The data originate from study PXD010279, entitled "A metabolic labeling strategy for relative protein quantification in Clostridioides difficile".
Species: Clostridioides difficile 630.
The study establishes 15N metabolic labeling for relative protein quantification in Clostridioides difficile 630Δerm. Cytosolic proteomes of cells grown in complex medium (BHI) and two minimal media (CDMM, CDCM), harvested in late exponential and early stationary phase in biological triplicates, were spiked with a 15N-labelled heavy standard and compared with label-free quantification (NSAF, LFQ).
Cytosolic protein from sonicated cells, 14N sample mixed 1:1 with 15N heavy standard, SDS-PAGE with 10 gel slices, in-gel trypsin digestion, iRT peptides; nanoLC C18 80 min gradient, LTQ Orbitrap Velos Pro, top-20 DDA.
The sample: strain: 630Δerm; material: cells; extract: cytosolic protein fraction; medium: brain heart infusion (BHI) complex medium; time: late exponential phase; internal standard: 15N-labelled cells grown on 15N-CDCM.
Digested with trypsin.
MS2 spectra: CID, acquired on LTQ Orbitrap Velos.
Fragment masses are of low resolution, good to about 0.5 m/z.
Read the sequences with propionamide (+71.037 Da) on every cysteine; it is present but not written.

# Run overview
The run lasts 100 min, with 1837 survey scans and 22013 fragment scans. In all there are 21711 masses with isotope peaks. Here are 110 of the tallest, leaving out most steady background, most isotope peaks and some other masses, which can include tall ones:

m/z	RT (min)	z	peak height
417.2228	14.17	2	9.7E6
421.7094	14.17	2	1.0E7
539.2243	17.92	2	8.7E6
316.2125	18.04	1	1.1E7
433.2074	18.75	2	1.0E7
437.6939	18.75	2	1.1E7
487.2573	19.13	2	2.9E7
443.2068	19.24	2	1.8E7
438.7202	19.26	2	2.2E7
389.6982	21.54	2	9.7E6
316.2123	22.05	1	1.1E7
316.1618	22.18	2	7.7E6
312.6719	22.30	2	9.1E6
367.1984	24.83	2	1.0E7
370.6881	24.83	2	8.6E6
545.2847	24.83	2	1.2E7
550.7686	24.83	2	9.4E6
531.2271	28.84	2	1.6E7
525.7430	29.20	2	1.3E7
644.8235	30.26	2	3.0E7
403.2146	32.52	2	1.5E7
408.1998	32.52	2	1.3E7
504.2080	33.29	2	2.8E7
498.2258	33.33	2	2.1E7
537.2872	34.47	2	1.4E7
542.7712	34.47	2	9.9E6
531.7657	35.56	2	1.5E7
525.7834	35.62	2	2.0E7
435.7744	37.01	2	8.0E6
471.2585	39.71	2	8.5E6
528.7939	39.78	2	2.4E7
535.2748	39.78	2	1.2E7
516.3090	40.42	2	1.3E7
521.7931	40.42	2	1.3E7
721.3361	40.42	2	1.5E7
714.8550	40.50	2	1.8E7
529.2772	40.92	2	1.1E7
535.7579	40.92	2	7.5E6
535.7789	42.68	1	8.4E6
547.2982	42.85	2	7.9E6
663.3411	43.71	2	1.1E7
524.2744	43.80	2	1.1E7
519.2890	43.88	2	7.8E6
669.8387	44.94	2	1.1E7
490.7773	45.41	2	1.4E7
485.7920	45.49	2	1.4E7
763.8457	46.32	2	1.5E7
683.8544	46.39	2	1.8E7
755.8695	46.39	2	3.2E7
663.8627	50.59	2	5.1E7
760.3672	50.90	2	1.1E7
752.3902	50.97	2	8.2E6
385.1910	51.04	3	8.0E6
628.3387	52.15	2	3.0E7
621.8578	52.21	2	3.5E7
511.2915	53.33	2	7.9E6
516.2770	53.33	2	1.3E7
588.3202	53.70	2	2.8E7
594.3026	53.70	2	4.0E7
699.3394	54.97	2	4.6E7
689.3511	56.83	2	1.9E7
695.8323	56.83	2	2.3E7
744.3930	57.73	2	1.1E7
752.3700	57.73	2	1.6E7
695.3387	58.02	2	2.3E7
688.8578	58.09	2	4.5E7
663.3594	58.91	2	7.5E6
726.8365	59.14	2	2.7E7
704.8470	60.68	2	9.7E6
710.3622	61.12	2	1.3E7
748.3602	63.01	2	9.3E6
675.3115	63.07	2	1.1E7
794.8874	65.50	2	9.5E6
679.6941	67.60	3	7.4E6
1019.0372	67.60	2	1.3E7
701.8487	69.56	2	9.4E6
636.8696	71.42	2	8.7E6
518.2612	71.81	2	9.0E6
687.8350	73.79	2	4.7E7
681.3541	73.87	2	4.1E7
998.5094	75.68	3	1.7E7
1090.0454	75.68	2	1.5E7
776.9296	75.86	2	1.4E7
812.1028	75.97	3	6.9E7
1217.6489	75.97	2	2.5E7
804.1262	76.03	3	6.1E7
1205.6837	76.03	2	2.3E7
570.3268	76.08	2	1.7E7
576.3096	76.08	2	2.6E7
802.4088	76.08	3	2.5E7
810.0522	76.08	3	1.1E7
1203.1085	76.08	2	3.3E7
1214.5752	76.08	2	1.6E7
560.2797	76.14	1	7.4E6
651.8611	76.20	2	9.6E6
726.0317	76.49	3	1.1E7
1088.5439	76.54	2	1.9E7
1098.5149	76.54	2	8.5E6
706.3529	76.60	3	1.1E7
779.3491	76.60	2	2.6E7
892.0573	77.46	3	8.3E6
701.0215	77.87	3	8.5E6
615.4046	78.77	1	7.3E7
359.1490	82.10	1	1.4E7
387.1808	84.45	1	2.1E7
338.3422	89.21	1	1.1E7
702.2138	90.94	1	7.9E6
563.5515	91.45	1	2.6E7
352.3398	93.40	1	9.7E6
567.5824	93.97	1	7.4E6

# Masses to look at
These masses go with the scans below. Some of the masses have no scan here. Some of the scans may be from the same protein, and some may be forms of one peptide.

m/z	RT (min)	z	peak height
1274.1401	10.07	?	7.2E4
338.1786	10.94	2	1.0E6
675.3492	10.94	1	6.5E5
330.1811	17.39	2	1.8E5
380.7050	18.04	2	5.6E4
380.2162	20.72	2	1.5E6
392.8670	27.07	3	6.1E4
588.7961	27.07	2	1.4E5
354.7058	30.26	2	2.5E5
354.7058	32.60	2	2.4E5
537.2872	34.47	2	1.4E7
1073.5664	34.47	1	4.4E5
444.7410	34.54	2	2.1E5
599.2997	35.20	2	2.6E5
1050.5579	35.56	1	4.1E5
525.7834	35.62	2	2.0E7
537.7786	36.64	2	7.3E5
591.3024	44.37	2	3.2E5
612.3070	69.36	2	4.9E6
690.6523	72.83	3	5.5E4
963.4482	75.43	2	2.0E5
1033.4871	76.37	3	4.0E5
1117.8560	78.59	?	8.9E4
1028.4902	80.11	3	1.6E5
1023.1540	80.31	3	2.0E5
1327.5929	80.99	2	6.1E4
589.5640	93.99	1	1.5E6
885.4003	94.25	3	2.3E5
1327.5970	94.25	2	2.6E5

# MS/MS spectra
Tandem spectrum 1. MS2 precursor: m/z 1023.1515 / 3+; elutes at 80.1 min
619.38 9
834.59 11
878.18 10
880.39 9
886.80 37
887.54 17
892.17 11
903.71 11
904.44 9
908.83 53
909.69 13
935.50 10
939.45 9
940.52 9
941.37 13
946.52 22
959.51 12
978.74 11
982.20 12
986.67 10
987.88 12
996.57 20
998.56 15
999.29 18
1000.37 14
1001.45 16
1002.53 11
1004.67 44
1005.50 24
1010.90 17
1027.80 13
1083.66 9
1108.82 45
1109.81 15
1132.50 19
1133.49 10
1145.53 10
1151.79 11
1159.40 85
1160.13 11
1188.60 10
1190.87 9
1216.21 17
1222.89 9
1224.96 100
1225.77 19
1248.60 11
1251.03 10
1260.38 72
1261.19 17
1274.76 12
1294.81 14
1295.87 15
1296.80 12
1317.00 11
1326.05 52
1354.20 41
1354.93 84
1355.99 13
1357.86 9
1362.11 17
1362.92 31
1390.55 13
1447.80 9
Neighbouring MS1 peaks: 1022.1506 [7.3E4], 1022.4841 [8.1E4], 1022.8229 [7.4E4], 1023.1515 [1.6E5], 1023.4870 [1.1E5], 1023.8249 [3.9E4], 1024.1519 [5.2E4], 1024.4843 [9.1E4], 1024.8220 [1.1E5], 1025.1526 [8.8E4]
Fragment matches: 619.38 (b6), 892.17 (y16++), 946.52 (y8-NH3), 999.29 (y18++), 1027.80 (y19++), 1108.82 (y20++), 1159.40 (y21++), 1224.96 (y22++), 1260.38 (y23++), 1326.05 (y24++)
Top hit: DLGMMAMTYGN[Deamidated]VYVAQVAMGADKNQFIK [more likely than not, 70%] or DLGMMAMTYGNVYVAQVAMGADKN[Deamidated]QFIK [less likely, 5%] or DLGMMAMTYGNVYVAQ[Deamidated]VAMGADKNQFIK [less likely, 5%] or another sequence or form [less likely, 20%]
The fragments leave the site open.
Source protein: Pyruvate:ferredoxin oxidoreductase (pfo, Q183B6), if the peptide is right

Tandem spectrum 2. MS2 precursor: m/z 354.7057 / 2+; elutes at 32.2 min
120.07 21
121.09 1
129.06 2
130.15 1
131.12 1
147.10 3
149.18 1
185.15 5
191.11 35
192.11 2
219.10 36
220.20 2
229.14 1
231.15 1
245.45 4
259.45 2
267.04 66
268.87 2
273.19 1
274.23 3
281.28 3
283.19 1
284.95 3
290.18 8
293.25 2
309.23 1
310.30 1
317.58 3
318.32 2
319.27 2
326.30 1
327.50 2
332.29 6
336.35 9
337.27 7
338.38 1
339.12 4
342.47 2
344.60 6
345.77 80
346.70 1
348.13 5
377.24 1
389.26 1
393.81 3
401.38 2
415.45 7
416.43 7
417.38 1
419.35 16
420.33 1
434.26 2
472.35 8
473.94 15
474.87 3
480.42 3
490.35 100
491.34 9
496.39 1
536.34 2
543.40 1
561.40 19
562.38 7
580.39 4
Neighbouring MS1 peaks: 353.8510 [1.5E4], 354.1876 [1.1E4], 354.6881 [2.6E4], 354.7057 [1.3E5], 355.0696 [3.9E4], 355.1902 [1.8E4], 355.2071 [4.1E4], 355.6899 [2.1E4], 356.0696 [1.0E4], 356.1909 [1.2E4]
Fragment matches: 147.10 (y1), 191.11 (a2), 219.10 (b2), 290.18 (b3), 332.29 (y3), 345.77 (parent-H2O++), 419.35 (y4), 420.33 (y4 iso1), 434.26 (b5), 472.35 (y5-H2O), 490.35 (y5), 491.34 (y5 iso1), 561.40 (y6), 562.38 (b6)
Top hit: FAASGKK [almost certain, 99%]
Source protein: Pyruvate:ferredoxin oxidoreductase (pfo, Q183B6)

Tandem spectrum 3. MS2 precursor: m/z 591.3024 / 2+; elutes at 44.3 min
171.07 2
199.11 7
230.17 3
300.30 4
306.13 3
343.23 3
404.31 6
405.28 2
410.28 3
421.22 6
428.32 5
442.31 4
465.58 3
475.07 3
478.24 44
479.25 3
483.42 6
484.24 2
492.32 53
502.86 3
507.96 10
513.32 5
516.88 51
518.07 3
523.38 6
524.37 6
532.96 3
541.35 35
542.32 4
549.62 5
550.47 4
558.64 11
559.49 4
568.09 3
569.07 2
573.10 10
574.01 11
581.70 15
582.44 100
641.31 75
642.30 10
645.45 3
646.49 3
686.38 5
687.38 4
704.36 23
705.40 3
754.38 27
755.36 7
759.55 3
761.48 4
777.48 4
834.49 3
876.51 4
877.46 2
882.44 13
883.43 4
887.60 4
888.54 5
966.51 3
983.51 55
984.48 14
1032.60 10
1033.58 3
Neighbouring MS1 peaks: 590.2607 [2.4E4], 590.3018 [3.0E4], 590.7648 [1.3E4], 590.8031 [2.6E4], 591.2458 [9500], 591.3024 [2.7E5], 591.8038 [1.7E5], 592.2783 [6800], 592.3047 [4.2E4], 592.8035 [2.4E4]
Fragment matches: 171.07 (a2), 199.11 (b2), 300.30 (b3), 306.13 (y2), 410.28 (b4-H2O), 421.22 (y3), 428.32 (b4), 478.24 (y4), 479.25 (y4 iso1), 492.32 (y8++), 507.96 (b9-H2O++), 513.32 (a5), 516.88 (b9++), 523.38 (b5-H2O), 541.35 (b5), 542.32 (b5 iso1), 582.44 (parent-H2O++), 641.31 (y5), 642.30 (y5 iso1), 686.38 (b6-H2O), 704.36 (b6), 705.40 (b6 iso1), 754.38 (y6), 755.36 (y6 iso1), 761.48 (b7), 876.51 (b8), 877.46 (b8 iso1), 882.44 (y7), 883.43 (y7 iso1), 966.51 (y8-NH3), 983.51 (y8), 984.48 (y8 iso1), 1032.60 (b9), 1033.58 (b9 iso1)
Top hit: VVTQLYGDRM [almost certain, 99%]
Source protein: Pyruvate:ferredoxin oxidoreductase (pfo, Q183B6)

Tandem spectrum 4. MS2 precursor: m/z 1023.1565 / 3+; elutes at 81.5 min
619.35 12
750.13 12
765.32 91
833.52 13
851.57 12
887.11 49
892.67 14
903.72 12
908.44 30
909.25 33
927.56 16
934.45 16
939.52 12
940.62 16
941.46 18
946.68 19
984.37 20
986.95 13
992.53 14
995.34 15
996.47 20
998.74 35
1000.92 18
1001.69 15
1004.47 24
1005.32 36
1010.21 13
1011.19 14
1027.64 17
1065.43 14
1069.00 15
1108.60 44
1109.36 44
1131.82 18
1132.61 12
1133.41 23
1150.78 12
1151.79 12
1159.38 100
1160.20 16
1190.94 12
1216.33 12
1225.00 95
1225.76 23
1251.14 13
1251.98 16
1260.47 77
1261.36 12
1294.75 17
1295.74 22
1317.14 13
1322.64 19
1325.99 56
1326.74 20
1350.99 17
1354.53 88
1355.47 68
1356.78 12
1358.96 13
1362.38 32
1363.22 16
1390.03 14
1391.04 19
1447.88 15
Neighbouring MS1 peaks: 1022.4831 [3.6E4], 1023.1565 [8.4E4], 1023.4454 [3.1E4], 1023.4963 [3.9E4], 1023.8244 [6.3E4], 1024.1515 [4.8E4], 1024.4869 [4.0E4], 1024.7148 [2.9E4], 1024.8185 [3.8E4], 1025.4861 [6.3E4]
Fragment matches: 619.35 (b6), 750.13 (b7), 941.46 (y17++), 996.47 (b9-H2O), 998.74 (y18++), 1108.60 (y20++), 1159.38 (y21++), 1225.00 (y22++), 1260.47 (y23++), 1325.99 (y24++), 1391.04 (y25++)
Top hit: DLGMMAMTYGNVYVAQVAMGADKNQFIK via the M+1 peak [about even, 50%] or DLGMMAMTYGNVYVAQVAMGADKN[Deamidated]QFIK [less likely, 20%] or DLGMMAMTYGN[Deamidated]VYVAQVAMGADKNQFIK [less likely, 15%] or DLGMMAMTYGNVYVAQVAMGADKNQ[Deamidated]FIK [less likely, 5%]
Either deamidation, or the instrument picked a heavier isotope.
Source protein: Pyruvate:ferredoxin oxidoreductase (pfo, Q183B6)

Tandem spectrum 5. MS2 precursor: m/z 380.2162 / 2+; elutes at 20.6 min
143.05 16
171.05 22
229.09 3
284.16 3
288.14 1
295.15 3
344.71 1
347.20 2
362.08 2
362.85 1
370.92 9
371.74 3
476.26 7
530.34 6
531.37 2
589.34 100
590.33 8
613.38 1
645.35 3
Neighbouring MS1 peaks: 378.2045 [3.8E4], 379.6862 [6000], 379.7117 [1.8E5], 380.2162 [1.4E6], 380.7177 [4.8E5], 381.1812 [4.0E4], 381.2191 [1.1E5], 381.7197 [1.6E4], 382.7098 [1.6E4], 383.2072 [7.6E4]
Fragment matches: 143.05 (a2), 171.05 (b2), 284.16 (b3), 295.15 (y5++), 347.20 (y3), 370.92 (parent-H2O++), 476.26 (y4), 589.34 (y5), 590.33 (y5 iso1), 613.38 (b6)
Top hit: AVLEAEK [about even, 50%] or AVIEAEK [about even, 50%]
The I/L forms fit the peaks equally well.
Source protein: Pyruvate:ferredoxin oxidoreductase (pfo, Q183B6)

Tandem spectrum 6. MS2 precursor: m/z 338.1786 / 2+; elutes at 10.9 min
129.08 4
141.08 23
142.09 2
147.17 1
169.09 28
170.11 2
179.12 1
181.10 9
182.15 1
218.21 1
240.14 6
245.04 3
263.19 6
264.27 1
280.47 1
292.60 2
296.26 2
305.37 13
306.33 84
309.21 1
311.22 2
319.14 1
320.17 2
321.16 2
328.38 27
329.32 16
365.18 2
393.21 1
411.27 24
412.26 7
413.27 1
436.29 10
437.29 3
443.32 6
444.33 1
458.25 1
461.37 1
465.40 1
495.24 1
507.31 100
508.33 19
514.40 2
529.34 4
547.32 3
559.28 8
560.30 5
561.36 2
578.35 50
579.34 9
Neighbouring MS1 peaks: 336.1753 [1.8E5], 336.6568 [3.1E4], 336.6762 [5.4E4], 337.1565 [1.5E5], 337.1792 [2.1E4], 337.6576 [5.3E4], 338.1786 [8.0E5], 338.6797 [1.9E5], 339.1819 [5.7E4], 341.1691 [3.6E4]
Fragment matches: 129.08 (y1-H2O), 141.08 (a2), 169.09 (b2), 240.14 (b3), 365.18 (y3), 436.29 (y4), 437.29 (y4 iso1), 507.31 (y5), 508.33 (y5 iso1), 529.34 (b6), 578.35 (y6), 579.34 (y6 iso1)
Top hit: PAAAM[Oxidation]AK [almost certain, 99%]
Source protein: Pyruvate:ferredoxin oxidoreductase (pfo, Q183B6)

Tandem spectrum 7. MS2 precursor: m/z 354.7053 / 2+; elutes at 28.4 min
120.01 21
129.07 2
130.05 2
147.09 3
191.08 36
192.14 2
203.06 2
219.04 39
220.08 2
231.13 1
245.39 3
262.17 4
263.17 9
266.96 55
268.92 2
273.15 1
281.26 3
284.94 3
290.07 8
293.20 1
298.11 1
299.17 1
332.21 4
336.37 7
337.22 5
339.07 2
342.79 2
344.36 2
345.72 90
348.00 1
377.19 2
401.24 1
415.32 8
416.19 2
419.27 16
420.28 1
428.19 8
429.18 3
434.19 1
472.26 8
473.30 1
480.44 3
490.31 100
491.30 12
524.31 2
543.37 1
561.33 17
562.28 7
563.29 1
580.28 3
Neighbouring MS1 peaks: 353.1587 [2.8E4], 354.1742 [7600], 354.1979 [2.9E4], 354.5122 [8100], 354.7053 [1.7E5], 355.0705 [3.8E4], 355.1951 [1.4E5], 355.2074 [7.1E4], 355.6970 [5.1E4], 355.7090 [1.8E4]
Same precursor as scan 2, but 4 min earlier. The peaks in common include scan 2's b2, b3, b6, y1, y3, y4, y5 and y6.
Fragment matches: 147.09 (y1), 191.08 (a2), 219.04 (b2), 262.17 (a3), 281.26 (y6++), 290.07 (b3), 332.21 (y3), 345.72 (parent-H2O++), 377.19 (b4), 419.27 (y4), 420.28 (y4 iso1), 472.26 (y5-H2O), 490.31 (y5), 491.30 (y5 iso1), 561.33 (y6), 562.28 (b6), 563.29 (b6 iso1)
Top hit: FAASGKK [almost certain, 99%]
Source protein: Pyruvate:ferredoxin oxidoreductase (pfo, Q183B6)

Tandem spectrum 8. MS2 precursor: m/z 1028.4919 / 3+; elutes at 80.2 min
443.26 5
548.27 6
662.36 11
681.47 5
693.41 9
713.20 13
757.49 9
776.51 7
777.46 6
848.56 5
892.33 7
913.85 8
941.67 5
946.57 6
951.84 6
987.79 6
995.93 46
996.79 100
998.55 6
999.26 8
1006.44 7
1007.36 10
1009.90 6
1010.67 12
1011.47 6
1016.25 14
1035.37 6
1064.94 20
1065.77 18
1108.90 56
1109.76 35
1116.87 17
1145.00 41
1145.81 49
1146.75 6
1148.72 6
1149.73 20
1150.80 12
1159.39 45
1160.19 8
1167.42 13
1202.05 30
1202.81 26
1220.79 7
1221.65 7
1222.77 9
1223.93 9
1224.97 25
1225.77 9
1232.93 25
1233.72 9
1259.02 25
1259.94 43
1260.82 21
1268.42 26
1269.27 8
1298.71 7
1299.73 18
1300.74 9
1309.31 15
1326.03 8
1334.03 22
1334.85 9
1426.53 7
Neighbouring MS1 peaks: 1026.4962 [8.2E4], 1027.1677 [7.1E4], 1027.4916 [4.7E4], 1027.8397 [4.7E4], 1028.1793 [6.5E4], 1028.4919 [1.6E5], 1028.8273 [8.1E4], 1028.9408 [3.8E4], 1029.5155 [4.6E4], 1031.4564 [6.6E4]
Fragment matches: 548.27 (b5), 941.67 (y17++), 998.55 (y18++), 1108.90 (y20++), 1159.39 (y21++), 1222.77 (y11), 1232.93 (y22++), 1268.42 (y23++), 1334.03 (y24++)
Top hit: DLGMMAM[Oxidation]TYGNVYVAQVAMGADKNQFIK via the M+1 peak [less likely, 30%] or DLGMM[Oxidation]AMTYGNVYVAQVAMGADKNQFIK via the M+1 peak [less likely, 25%] or DLGMMAMTYGNVYVAQVAM[Oxidation]GADKNQFIK via the M+1 peak [less likely, 15%] or DLGM[Oxidation]MAMTYGNVYVAQVAMGADKNQFIK via the M+1 peak [less likely, 10%] or another sequence or form [less likely, 20%]
The fragments leave the site open.
Source protein: Pyruvate:ferredoxin oxidoreductase (pfo, Q183B6)

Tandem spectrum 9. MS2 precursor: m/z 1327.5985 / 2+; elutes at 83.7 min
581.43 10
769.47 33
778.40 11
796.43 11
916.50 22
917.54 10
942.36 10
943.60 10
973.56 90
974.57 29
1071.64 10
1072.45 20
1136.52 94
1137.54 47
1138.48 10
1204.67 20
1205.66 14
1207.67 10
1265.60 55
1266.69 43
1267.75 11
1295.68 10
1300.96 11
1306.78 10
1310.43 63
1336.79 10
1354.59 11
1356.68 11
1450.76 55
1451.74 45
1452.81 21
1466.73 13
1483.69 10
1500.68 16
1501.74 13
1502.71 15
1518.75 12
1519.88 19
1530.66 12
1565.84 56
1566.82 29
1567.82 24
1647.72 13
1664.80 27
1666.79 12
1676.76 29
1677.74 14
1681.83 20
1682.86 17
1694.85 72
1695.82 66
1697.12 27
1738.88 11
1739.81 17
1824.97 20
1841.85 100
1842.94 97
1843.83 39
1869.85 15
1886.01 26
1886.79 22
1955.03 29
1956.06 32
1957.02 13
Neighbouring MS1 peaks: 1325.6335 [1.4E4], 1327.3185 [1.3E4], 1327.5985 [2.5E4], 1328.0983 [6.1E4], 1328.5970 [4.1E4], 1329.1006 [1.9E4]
Fragment matches: 581.43 (y5), 769.47 (y7), 796.43 (b8-NH3), 916.50 (y8), 917.54 (y8 iso1), 943.60 (b9-NH3), 973.56 (y9), 974.57 (y9 iso1), 1071.64 (b10-H2O), 1136.52 (y10), 1137.54 (y10 iso1), 1204.67 (b11), 1205.66 (b11 iso1), 1265.60 (y11), 1266.69 (y11 iso1), 1336.79 (y12), 1450.76 (y13), 1451.74 (y13 iso1), 1500.68 (b14-H2O), 1518.75 (b14), 1565.84 (y14), 1566.82 (y14 iso1), 1664.80 (b15-NH3), 1676.76 (y15-H2O), 1681.83 (b15), 1682.86 (b15 iso1), 1694.85 (y15), 1695.82 (y15 iso1), 1738.88 (b16), 1841.85 (y16), 1842.94 (y16 iso1), 1886.01 (b17), 1955.03 (y17), 1956.06 (y17 iso1)
Top hit: GPSWANSLFEDNAEYGFGMYTAVK [almost certain, 99%]
Source protein: Pyruvate:ferredoxin oxidoreductase (pfo, Q183B6)

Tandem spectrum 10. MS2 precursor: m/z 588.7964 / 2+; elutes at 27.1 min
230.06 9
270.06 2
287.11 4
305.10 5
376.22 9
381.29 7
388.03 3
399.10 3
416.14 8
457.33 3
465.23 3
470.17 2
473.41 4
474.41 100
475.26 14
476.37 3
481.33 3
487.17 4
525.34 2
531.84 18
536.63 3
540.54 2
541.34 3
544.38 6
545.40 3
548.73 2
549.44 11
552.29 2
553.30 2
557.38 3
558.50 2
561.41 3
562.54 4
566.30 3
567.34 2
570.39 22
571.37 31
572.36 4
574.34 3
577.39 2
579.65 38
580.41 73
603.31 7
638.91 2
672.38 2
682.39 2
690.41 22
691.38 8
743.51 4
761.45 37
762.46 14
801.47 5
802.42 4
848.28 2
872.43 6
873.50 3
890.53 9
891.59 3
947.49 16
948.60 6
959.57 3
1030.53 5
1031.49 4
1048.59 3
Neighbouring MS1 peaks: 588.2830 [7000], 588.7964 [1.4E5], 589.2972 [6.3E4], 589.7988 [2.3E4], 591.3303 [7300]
Fragment matches: 230.06 (b2), 270.06 (b3-NH3), 287.11 (b3), 305.10 (y3), 376.22 (y4), 399.10 (b4-NH3), 416.14 (b4), 457.33 (y5-H2O), 470.17 (b5-NH3), 474.41 (y10++), 475.26 (y5), 476.37 (y5 iso1), 487.17 (b5), 531.84 (y11++), 574.34 (b6), 579.65 (parent-H2O++), 603.31 (y6), 672.38 (y7-H2O), 690.41 (y7), 691.38 (y7 iso1), 743.51 (y8-H2O), 761.45 (y8), 762.46 (y8 iso1), 801.47 (b8), 890.53 (y9), 891.59 (y9 iso1), 947.49 (y10), 948.60 (y10 iso1), 959.57 (b10), 1030.53 (b11), 1031.49 (b11 iso1)
Top hit: NDGEASKVASAK [almost certain, 99%]
Source protein: Pyruvate:ferredoxin oxidoreductase (pfo, Q183B6)

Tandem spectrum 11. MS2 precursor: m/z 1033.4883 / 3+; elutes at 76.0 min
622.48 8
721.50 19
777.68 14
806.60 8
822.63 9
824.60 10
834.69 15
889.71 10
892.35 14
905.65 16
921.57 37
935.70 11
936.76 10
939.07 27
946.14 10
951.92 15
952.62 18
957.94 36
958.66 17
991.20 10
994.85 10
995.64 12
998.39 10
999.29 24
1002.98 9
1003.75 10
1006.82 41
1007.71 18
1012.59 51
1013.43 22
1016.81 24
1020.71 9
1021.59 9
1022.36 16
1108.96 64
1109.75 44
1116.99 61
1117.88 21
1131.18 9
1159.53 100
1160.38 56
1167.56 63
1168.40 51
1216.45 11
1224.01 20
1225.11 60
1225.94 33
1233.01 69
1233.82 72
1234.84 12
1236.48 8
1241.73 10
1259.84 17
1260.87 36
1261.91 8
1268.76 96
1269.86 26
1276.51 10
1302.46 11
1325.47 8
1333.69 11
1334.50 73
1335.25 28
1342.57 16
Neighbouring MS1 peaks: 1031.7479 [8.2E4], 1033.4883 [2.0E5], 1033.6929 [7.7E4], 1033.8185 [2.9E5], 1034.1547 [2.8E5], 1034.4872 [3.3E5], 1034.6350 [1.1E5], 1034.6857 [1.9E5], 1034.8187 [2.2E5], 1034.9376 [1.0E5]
Fragment matches: 889.71 (y24+++), 892.35 (y7), 1006.82 (y18++), 1020.71 (y9), 1116.99 (y20++), 1167.56 (y10), 1168.40 (y10 iso1), 1233.01 (y22++), 1333.69 (y24++)
Top hit: DLGM[Oxidation]MAMTYGNVYVAQVAM[Oxidation]GADKNQFIK [less likely, 25%] or DLGMM[Oxidation]AMTYGNVYVAQVAM[Oxidation]GADKNQFIK [less likely, 20%] or DLGM[Oxidation]M[Oxidation]AMTYGNVYVAQVAMGADKNQFIK [less likely, 15%] or DLGM[Oxidation]MAM[Oxidation]TYGNVYVAQVAMGADKNQFIK [less likely, 10%] or another sequence or form [less likely, 30%]
The fragments leave the site open.
Source protein: Pyruvate:ferredoxin oxidoreductase (pfo, Q183B6), if the peptide is right

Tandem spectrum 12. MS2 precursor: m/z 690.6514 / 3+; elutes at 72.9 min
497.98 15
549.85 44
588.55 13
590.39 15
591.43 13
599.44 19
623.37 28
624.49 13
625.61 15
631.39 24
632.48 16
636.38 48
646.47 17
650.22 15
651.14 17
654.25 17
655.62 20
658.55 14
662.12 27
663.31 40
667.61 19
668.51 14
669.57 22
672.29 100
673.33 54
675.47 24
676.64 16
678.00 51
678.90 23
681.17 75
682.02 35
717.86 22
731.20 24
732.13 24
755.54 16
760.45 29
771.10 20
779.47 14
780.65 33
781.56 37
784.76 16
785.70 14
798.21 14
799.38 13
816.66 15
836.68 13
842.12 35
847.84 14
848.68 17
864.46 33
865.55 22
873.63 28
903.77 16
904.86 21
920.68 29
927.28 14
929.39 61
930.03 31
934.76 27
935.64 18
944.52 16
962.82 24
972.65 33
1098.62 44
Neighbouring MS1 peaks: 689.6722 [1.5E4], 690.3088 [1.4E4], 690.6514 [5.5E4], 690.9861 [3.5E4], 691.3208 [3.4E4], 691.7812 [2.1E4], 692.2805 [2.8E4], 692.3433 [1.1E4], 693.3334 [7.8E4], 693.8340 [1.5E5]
Fragment matches: 549.85 (y9++), 599.44 (y10++), 631.39 (b6), 636.38 (y5), 717.86 (b13++), 760.45 (b7), 771.10 (y13++), 836.68 (y14++), 864.46 (y7), 865.55 (y7 iso1), 873.63 (b8), 927.28 (b16++), 929.39 (y16++), 962.82 (b17++), 972.65 (b9), 1098.62 (y9)
Top hit: IVDAMTELVSM[Oxidation]DICEDAK [almost certain, 99%]
Source protein: Pyruvate:ferredoxin oxidoreductase (pfo, Q183B6)

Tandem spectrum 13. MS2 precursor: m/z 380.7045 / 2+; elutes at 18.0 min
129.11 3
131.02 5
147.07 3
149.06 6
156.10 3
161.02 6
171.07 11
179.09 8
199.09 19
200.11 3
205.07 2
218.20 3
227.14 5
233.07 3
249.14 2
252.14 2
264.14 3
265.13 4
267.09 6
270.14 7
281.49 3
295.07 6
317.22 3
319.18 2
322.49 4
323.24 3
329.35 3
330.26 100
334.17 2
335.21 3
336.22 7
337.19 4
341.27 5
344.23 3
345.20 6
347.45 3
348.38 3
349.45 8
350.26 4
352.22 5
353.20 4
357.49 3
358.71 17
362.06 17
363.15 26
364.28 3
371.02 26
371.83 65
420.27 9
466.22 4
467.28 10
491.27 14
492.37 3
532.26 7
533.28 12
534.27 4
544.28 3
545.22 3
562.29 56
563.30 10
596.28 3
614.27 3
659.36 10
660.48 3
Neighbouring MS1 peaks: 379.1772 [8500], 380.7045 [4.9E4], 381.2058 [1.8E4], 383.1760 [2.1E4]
Fragment matches: 129.11 (y1-H2O), 147.07 (y1), 171.07 (a2), 199.09 (b2), 218.20 (y2), 252.14 (b3-H2O), 270.14 (b3), 330.26 (y7++), 341.27 (b4), 371.83 (parent-H2O++), 420.27 (y4), 491.27 (y5), 492.37 (y5 iso1), 562.29 (y6), 563.30 (y6 iso1), 596.28 (b7-H2O), 614.27 (b7), 659.36 (y7), 660.48 (y7 iso1)
Top hit: TPAAAMAK [almost certain, 99%]
Source protein: Pyruvate:ferredoxin oxidoreductase (pfo, Q183B6)

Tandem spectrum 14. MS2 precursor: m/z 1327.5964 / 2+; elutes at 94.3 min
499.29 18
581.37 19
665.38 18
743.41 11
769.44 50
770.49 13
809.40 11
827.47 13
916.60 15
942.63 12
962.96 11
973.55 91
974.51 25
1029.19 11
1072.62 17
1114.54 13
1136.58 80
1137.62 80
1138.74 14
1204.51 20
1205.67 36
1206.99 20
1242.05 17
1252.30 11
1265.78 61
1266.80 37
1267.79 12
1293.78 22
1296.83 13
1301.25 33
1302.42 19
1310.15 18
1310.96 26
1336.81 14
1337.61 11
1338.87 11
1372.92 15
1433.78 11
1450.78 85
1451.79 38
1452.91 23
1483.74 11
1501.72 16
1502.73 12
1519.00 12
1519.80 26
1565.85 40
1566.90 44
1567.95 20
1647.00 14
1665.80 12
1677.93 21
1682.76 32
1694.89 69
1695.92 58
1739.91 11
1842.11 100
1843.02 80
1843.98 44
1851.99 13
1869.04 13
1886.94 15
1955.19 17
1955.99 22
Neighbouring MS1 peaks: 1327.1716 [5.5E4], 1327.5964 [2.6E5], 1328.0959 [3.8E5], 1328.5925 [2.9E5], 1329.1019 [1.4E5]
The same precursor as scan 9, but 11 min later. The peaks in common include that scan's y10, y11, y12, y13, y14, y15, y16 and y17.
Fragment matches: 499.29 (b5), 581.37 (y5), 769.44 (y7), 770.49 (y7 iso1), 916.60 (y8), 942.63 (b9-H2O), 973.55 (y9), 974.51 (y9 iso1), 1072.62 (b10-NH3), 1136.58 (y10), 1204.51 (b11), 1265.78 (y11), 1266.80 (y11 iso1), 1336.81 (y12), 1337.61 (y12 iso1), 1433.78 (y13-NH3), 1450.78 (y13), 1451.79 (y13 iso1), 1501.72 (b14-NH3), 1502.73 (b14-NH3 iso1), 1519.00 (b14), 1565.85 (y14), 1566.90 (y14 iso1), 1694.89 (y15), 1695.92 (y15 iso1), 1842.11 (y16), 1843.02 (y16 iso1), 1869.04 (b17-NH3), 1955.19 (y17), 1955.99 (y17 iso1)
Top hit: GPSWANSLFEDNAEYGFGMYTAVK [almost certain, 99%]
Source protein: Pyruvate:ferredoxin oxidoreductase (pfo, Q183B6)

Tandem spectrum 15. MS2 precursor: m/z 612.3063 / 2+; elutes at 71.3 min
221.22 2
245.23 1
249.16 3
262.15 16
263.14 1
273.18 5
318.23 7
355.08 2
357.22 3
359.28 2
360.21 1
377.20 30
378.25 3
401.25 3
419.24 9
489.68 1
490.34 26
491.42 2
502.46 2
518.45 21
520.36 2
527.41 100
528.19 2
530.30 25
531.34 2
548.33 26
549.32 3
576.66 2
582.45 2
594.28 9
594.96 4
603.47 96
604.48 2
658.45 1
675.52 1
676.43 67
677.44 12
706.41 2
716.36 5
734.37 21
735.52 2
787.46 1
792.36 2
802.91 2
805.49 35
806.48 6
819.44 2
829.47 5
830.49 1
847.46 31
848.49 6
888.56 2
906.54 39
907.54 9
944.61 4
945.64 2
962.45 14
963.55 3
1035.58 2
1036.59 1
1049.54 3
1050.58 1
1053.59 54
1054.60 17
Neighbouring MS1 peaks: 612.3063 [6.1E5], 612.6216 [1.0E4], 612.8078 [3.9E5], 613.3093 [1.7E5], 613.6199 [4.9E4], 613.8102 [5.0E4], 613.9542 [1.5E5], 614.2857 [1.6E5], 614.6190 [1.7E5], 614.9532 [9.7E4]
Fragment matches: 262.15 (y2), 318.23 (b3), 377.20 (y3), 378.25 (y3 iso1), 401.25 (b4-H2O), 419.24 (b4), 490.34 (y4), 491.42 (y4 iso1), 518.45 (y8-H2O++), 520.36 (a5), 527.41 (y8++), 530.30 (b5-H2O), 531.34 (b5-H2O iso1), 548.33 (b5), 549.32 (b5 iso1), 603.47 (parent-H2O++), 676.43 (y5), 677.44 (y5 iso1), 716.36 (b6-H2O), 734.37 (b6), 735.52 (b6 iso1), 805.49 (y6), 806.48 (y6 iso1), 829.47 (b7-H2O), 830.49 (b7-H2O iso1), 847.46 (b7), 848.49 (b7 iso1), 906.54 (y7), 907.54 (y7 iso1), 944.61 (b8-H2O), 945.64 (b8-H2O iso1), 962.45 (b8), 963.55 (b8 iso1), 1035.58 (y8-H2O), 1049.54 (b9), 1050.58 (b9 iso1), 1053.59 (y8), 1054.60 (y8 iso1)
Top hit: AVFTEWLDSR [almost certain, 99%]
Source protein: Pyruvate:ferredoxin oxidoreductase (pfo, Q183B6)

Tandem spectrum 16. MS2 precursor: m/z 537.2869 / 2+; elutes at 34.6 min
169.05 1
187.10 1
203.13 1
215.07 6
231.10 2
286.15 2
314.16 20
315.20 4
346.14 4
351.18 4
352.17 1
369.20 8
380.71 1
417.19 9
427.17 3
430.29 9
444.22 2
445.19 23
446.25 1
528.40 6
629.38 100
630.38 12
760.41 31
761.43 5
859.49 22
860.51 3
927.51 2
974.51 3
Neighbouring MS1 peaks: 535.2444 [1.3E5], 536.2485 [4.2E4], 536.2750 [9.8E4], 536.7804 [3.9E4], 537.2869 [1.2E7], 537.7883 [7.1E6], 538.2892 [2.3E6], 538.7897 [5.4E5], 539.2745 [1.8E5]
Fragment matches: 187.10 (a2), 215.07 (b2), 286.15 (a3), 314.16 (b3), 417.19 (a4), 427.17 (b4-H2O), 430.29 (y8++), 445.19 (b4), 446.25 (b4 iso1), 528.40 (parent-H2O++), 629.38 (y6), 630.38 (y6 iso1), 760.41 (y7), 761.43 (y7 iso1), 859.49 (y8), 860.51 (y8 iso1), 927.51 (b9), 974.51 (y9)
Top hit: VDVMPANTVK [almost certain, 99%]
Source protein: Pyruvate:ferredoxin oxidoreductase (pfo, Q183B6)

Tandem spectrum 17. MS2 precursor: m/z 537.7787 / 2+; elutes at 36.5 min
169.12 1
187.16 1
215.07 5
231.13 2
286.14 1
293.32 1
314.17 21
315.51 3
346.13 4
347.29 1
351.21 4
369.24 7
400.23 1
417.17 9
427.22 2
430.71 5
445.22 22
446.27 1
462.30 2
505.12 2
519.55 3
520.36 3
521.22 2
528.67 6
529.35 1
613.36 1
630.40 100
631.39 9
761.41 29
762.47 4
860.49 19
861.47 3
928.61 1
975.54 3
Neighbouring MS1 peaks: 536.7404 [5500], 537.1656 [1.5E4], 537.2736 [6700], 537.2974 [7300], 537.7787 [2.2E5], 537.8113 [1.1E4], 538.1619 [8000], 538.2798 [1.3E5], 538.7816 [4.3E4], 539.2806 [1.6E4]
Against scan 16, this peptide measures about 0.98 Da heavier. The peaks in common include scan 16's b2, b3, b4 and y8++.
Fragment matches: 187.16 (a2), 215.07 (b2), 314.17 (b3), 347.29 (y3), 417.17 (a4), 427.22 (b4-H2O), 430.71 (y8++), 445.22 (b4), 446.27 (b4 iso1), 462.30 (y4), 630.40 (y6), 631.39 (y6 iso1), 761.41 (y7), 762.47 (y7 iso1), 860.49 (y8), 861.47 (y8 iso1), 975.54 (y9)
Top hit: VDVMPAN[Deamidated]TVK [almost certain, 98%]
Source protein: Pyruvate:ferredoxin oxidoreductase (pfo, Q183B6)

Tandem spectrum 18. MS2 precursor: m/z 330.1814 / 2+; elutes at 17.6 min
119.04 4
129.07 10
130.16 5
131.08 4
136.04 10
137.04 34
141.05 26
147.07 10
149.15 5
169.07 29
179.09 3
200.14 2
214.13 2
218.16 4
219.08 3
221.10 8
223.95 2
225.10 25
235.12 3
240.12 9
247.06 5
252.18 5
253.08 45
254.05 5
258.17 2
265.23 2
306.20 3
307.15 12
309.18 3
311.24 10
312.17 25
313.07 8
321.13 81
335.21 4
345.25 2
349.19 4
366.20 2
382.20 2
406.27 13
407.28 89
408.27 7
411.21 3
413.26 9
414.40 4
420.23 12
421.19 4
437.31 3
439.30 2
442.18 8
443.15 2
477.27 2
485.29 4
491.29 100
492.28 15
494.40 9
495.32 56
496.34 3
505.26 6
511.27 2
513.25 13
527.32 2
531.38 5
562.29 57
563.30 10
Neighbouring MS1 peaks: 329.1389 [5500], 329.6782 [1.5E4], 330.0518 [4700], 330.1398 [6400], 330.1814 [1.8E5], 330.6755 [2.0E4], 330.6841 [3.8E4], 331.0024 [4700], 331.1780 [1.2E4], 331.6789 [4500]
Compared with scan 6, this peptide measures about 15.99 Da lighter. Recurring here: that scan's b2 and b3. Moved by the same mass: that scan's b6 to 513.25, y3 to 349.19, y4 to 420.23, y5 to 491.29, y6 to 562.29.
Fragment matches: 129.07 (y1-H2O), 141.05 (a2), 147.07 (y1), 169.07 (b2), 200.14 (y2-H2O), 218.16 (y2), 240.12 (b3), 311.24 (b4), 321.13 (parent-H2O++), 349.19 (y3), 420.23 (y4), 421.19 (y4 iso1), 442.18 (b5), 443.15 (b5 iso1), 485.29 (a6), 491.29 (y5), 492.28 (y5 iso1), 495.32 (b6-H2O), 496.34 (b6-H2O iso1), 513.25 (b6), 562.29 (y6), 563.30 (y6 iso1)
Top hit: PAAAMAK [almost certain, 99%]
Source protein: Pyruvate:ferredoxin oxidoreductase (pfo, Q183B6)

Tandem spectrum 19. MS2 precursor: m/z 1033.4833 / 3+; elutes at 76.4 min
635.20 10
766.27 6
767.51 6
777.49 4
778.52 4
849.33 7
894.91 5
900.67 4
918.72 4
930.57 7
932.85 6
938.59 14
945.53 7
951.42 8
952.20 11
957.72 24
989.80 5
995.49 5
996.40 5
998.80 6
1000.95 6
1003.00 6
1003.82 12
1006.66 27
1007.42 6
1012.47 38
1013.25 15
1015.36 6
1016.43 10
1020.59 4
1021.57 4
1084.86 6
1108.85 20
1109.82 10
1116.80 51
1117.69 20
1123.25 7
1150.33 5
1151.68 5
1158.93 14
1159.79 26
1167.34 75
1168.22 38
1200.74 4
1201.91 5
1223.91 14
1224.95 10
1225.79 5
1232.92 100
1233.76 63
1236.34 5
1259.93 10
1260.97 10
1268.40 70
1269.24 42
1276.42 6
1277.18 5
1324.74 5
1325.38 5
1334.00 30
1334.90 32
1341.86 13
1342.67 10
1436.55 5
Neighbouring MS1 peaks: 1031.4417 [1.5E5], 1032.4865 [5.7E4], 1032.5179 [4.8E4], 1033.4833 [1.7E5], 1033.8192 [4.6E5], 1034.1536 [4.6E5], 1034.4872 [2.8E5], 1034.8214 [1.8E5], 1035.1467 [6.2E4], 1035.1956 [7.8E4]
Fragment matches: 635.20 (b6), 766.27 (b7), 777.49 (y6), 849.33 (b8-H2O), 938.59 (y25+++), 945.53 (y8-H2O), 957.72 (y26+++ or b18-H2O++), 1006.66 (y18++), 1012.47 (b9-H2O), 1020.59 (y9), 1116.80 (y20++), 1167.34 (y21++ or y10), 1232.92 (y22++), 1268.40 (y23++), 1341.86 (y24++)
Top hit: DLGMM[Oxidation]AMTYGNVYVAQVAM[Oxidation]GADKNQFIK [about even, 45%] or DLGM[Oxidation]MAMTYGNVYVAQVAM[Oxidation]GADKNQFIK [less likely, 35%] or another sequence or form [less likely, 20%]
The fragments leave the site open.
Source protein: Pyruvate:ferredoxin oxidoreductase (pfo, Q183B6), if the peptide is right

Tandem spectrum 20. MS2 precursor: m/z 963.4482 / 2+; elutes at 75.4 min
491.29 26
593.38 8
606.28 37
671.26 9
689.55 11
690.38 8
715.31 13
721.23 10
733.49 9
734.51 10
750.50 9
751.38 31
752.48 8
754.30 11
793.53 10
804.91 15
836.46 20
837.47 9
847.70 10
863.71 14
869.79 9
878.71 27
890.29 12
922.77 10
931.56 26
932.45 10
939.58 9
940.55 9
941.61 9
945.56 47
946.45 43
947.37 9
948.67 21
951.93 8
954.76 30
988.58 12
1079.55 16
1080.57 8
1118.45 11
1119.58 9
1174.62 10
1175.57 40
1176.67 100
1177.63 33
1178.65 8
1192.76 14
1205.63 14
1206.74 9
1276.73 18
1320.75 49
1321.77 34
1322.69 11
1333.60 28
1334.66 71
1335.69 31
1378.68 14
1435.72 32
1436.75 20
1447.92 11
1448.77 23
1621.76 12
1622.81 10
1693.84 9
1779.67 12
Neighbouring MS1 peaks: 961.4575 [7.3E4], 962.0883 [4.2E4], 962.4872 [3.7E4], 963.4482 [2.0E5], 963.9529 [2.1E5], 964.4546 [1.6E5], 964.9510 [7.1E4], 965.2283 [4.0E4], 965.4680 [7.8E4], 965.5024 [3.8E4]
Relative to scan 15, the neutral mass is about 702.28 Da heavier. The peaks in common include that scan's b6. Shifted by that mass, divided by the ion's charge: scan 15's y3 to 1079.55 (y10 here), y5 to 1378.68 (y12 here), y8++ to 878.71 (y15++ here).
Fragment matches: 491.29 (y5), 606.28 (y6), 721.23 (y7), 734.51 (b6), 754.30 (y13++), 804.91 (y14++), 878.71 (y15++), 954.76 (parent-H2O++), 1079.55 (y10), 1080.57 (y10 iso1), 1174.62 (y11-H2O), 1175.57 (y11-NH3), 1205.63 (b10), 1206.74 (b10 iso1), 1320.75 (b11), 1321.77 (b11 iso1), 1378.68 (y12), 1435.72 (b12), 1436.75 (b12 iso1), 1621.76 (b14), 1622.81 (b14 iso1)
Top hit: AVFTEWLDSRN[Deamidated]DGEASK [almost certain, 98%]
Source protein: Pyruvate:ferredoxin oxidoreductase (pfo, Q183B6)

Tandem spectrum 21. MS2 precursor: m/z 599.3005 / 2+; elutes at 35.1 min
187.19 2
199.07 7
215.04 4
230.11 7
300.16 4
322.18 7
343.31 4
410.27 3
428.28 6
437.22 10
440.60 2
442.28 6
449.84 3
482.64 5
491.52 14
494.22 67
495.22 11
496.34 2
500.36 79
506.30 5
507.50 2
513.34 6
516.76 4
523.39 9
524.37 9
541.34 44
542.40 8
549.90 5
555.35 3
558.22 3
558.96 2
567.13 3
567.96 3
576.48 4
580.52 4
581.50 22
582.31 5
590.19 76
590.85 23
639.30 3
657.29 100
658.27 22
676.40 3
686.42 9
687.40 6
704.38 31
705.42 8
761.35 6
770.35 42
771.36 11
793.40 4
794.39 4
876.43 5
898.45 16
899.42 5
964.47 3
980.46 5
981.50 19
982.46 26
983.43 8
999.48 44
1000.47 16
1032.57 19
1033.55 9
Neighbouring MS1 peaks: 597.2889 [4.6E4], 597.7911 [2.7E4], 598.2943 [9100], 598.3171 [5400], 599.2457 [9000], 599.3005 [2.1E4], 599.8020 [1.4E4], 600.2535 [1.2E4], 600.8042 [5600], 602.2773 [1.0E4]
Against scan 3, the neutral mass is about 16.00 Da heavier. Recurring here: that scan's b2, b3, b4, b5, b6, b7, b8 and b9. Shifted by that mass: that scan's y2 to 322.18, y3 to 437.22, y4 to 494.22, y5 to 657.29, y6 to 770.35.
Fragment matches: 199.07 (b2), 300.16 (b3), 322.18 (y2), 410.27 (b4-H2O), 428.28 (b4), 437.22 (y3), 449.84 (y7++), 494.22 (y4), 495.22 (y4 iso1), 500.36 (y8++), 513.34 (a5), 523.39 (b5-H2O), 524.37 (b5-NH3), 541.34 (b5), 542.40 (b5 iso1), 549.90 (y9++), 590.19 (parent-H2O++), 639.30 (y5-H2O), 657.29 (y5), 658.27 (y5 iso1), 676.40 (a6), 686.42 (b6-H2O), 704.38 (b6), 705.42 (b6 iso1), 761.35 (b7), 770.35 (y6), 771.36 (y6 iso1), 876.43 (b8), 898.45 (y7), 899.42 (y7 iso1), 981.50 (y8-H2O), 982.46 (y8-NH3), 983.43 (y8-NH3 iso1), 999.48 (y8), 1000.47 (y8 iso1), 1032.57 (b9), 1033.55 (b9 iso1)
Top hit: VVTQLYGDRM[Oxidation] [almost certain, 99%]
Source protein: Pyruvate:ferredoxin oxidoreductase (pfo, Q183B6)

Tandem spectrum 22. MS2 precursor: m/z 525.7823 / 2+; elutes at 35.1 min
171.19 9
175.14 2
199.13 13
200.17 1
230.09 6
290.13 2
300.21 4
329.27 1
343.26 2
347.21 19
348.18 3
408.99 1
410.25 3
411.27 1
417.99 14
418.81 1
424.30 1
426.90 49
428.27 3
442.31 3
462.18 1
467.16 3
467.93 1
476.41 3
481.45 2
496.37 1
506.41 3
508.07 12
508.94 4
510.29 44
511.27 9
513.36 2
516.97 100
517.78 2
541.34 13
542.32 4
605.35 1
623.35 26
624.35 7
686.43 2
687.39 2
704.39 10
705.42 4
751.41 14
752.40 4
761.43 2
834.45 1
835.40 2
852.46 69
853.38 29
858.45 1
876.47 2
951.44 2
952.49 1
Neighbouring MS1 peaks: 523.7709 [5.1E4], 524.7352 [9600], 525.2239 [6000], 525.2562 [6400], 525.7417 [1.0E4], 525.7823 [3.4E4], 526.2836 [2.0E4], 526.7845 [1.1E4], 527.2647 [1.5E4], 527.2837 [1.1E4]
Against scan 3, the neutral mass is about 131.04 Da lighter. Shared peaks include scan 3's b2, b3, b4, b5, b6, b7 and b8. Shifted by that mass: that scan's y2 to 175.14 (y1 here), y3 to 290.13 (y2 here), y4 to 347.21 (y3 here), y5 to 510.29 (y4 here), y6 to 623.35 (y5 here).
Fragment matches: 171.19 (a2), 175.14 (y1), 199.13 (b2), 290.13 (y2), 300.21 (b3), 347.21 (y3), 410.25 (b4-H2O), 417.99 (y7-H2O++), 426.90 (y7++), 428.27 (b4), 476.41 (y8++), 510.29 (y4), 511.27 (y4 iso1), 513.36 (a5), 516.97 (parent-H2O++), 541.34 (b5), 542.32 (b5 iso1), 623.35 (y5), 624.35 (y5 iso1), 686.43 (b6-H2O), 704.39 (b6), 705.42 (b6 iso1), 751.41 (y6), 752.40 (y6 iso1), 761.43 (b7), 852.46 (y7), 853.38 (y7 iso1), 876.47 (b8), 951.44 (y8), 952.49 (y8 iso1)
Top hit: VVTQLYGDR [almost certain, 99%]
Source protein: Pyruvate:ferredoxin oxidoreductase (pfo, Q183B6)

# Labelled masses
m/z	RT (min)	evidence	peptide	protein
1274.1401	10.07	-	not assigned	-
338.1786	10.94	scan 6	PAAAM[Oxidation]AK	pfo
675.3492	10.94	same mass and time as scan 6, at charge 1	PAAAM[Oxidation]AK	pfo
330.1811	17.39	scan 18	PAAAMAK	pfo
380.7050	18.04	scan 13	TPAAAMAK	pfo
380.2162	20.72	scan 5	AVLEAEK (I or L uncertain)	pfo
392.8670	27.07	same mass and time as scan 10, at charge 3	NDGEASKVASAK	pfo
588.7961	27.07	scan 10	NDGEASKVASAK	pfo
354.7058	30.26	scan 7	FAASGKK	pfo
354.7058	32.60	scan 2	FAASGKK	pfo
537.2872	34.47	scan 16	VDVMPANTVK	pfo
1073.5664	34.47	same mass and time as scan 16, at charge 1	VDVMPANTVK	pfo
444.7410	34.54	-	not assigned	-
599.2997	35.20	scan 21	VVTQLYGDRM[Oxidation]	pfo
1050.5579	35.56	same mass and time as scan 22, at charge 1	VVTQLYGDR	pfo
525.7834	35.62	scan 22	VVTQLYGDR	pfo
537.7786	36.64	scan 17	VDVMPAN[Deamidated]TVK	pfo
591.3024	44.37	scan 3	VVTQLYGDRM	pfo
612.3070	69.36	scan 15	AVFTEWLDSR	pfo
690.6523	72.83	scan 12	IVDAMTELVSM[Oxidation]DICEDAK	pfo
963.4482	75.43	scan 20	AVFTEWLDSRN[Deamidated]DGEASK	pfo
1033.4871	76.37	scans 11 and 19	DLGMM[Oxidation]AMTYGNVYVAQVAM[Oxidation]GADKNQFIK (only a guess)	pfo, if the peptide is right
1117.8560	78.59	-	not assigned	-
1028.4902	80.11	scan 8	DLGMMAM[Oxidation]TYGNVYVAQVAMGADKNQFIK via the M+1 peak (site uncertain)	pfo
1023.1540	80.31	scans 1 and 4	DLGMMAMTYGN[Deamidated]VYVAQVAMGADKNQFIK (uncertain)	pfo, if the peptide is right
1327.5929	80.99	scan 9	GPSWANSLFEDNAEYGFGMYTAVK	pfo
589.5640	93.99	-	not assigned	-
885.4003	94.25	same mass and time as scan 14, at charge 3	GPSWANSLFEDNAEYGFGMYTAVK	pfo
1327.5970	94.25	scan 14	GPSWANSLFEDNAEYGFGMYTAVK	pfo

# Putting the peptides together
- Scans 2, 3, 4, 5, 6, 7, 8, 9, 10, 12, 13, 14, 15, 16, 17, 18, 20, 21 and 22: 13 peptides of Pyruvate:ferredoxin oxidoreductase (pfo, Q183B6). These scans cover residues 791-800, 826-835, 864-887, 893-932, 1016-1030 and 1035-1069 of its 1179 residues. Scans 1, 11 and 19 may belong here too.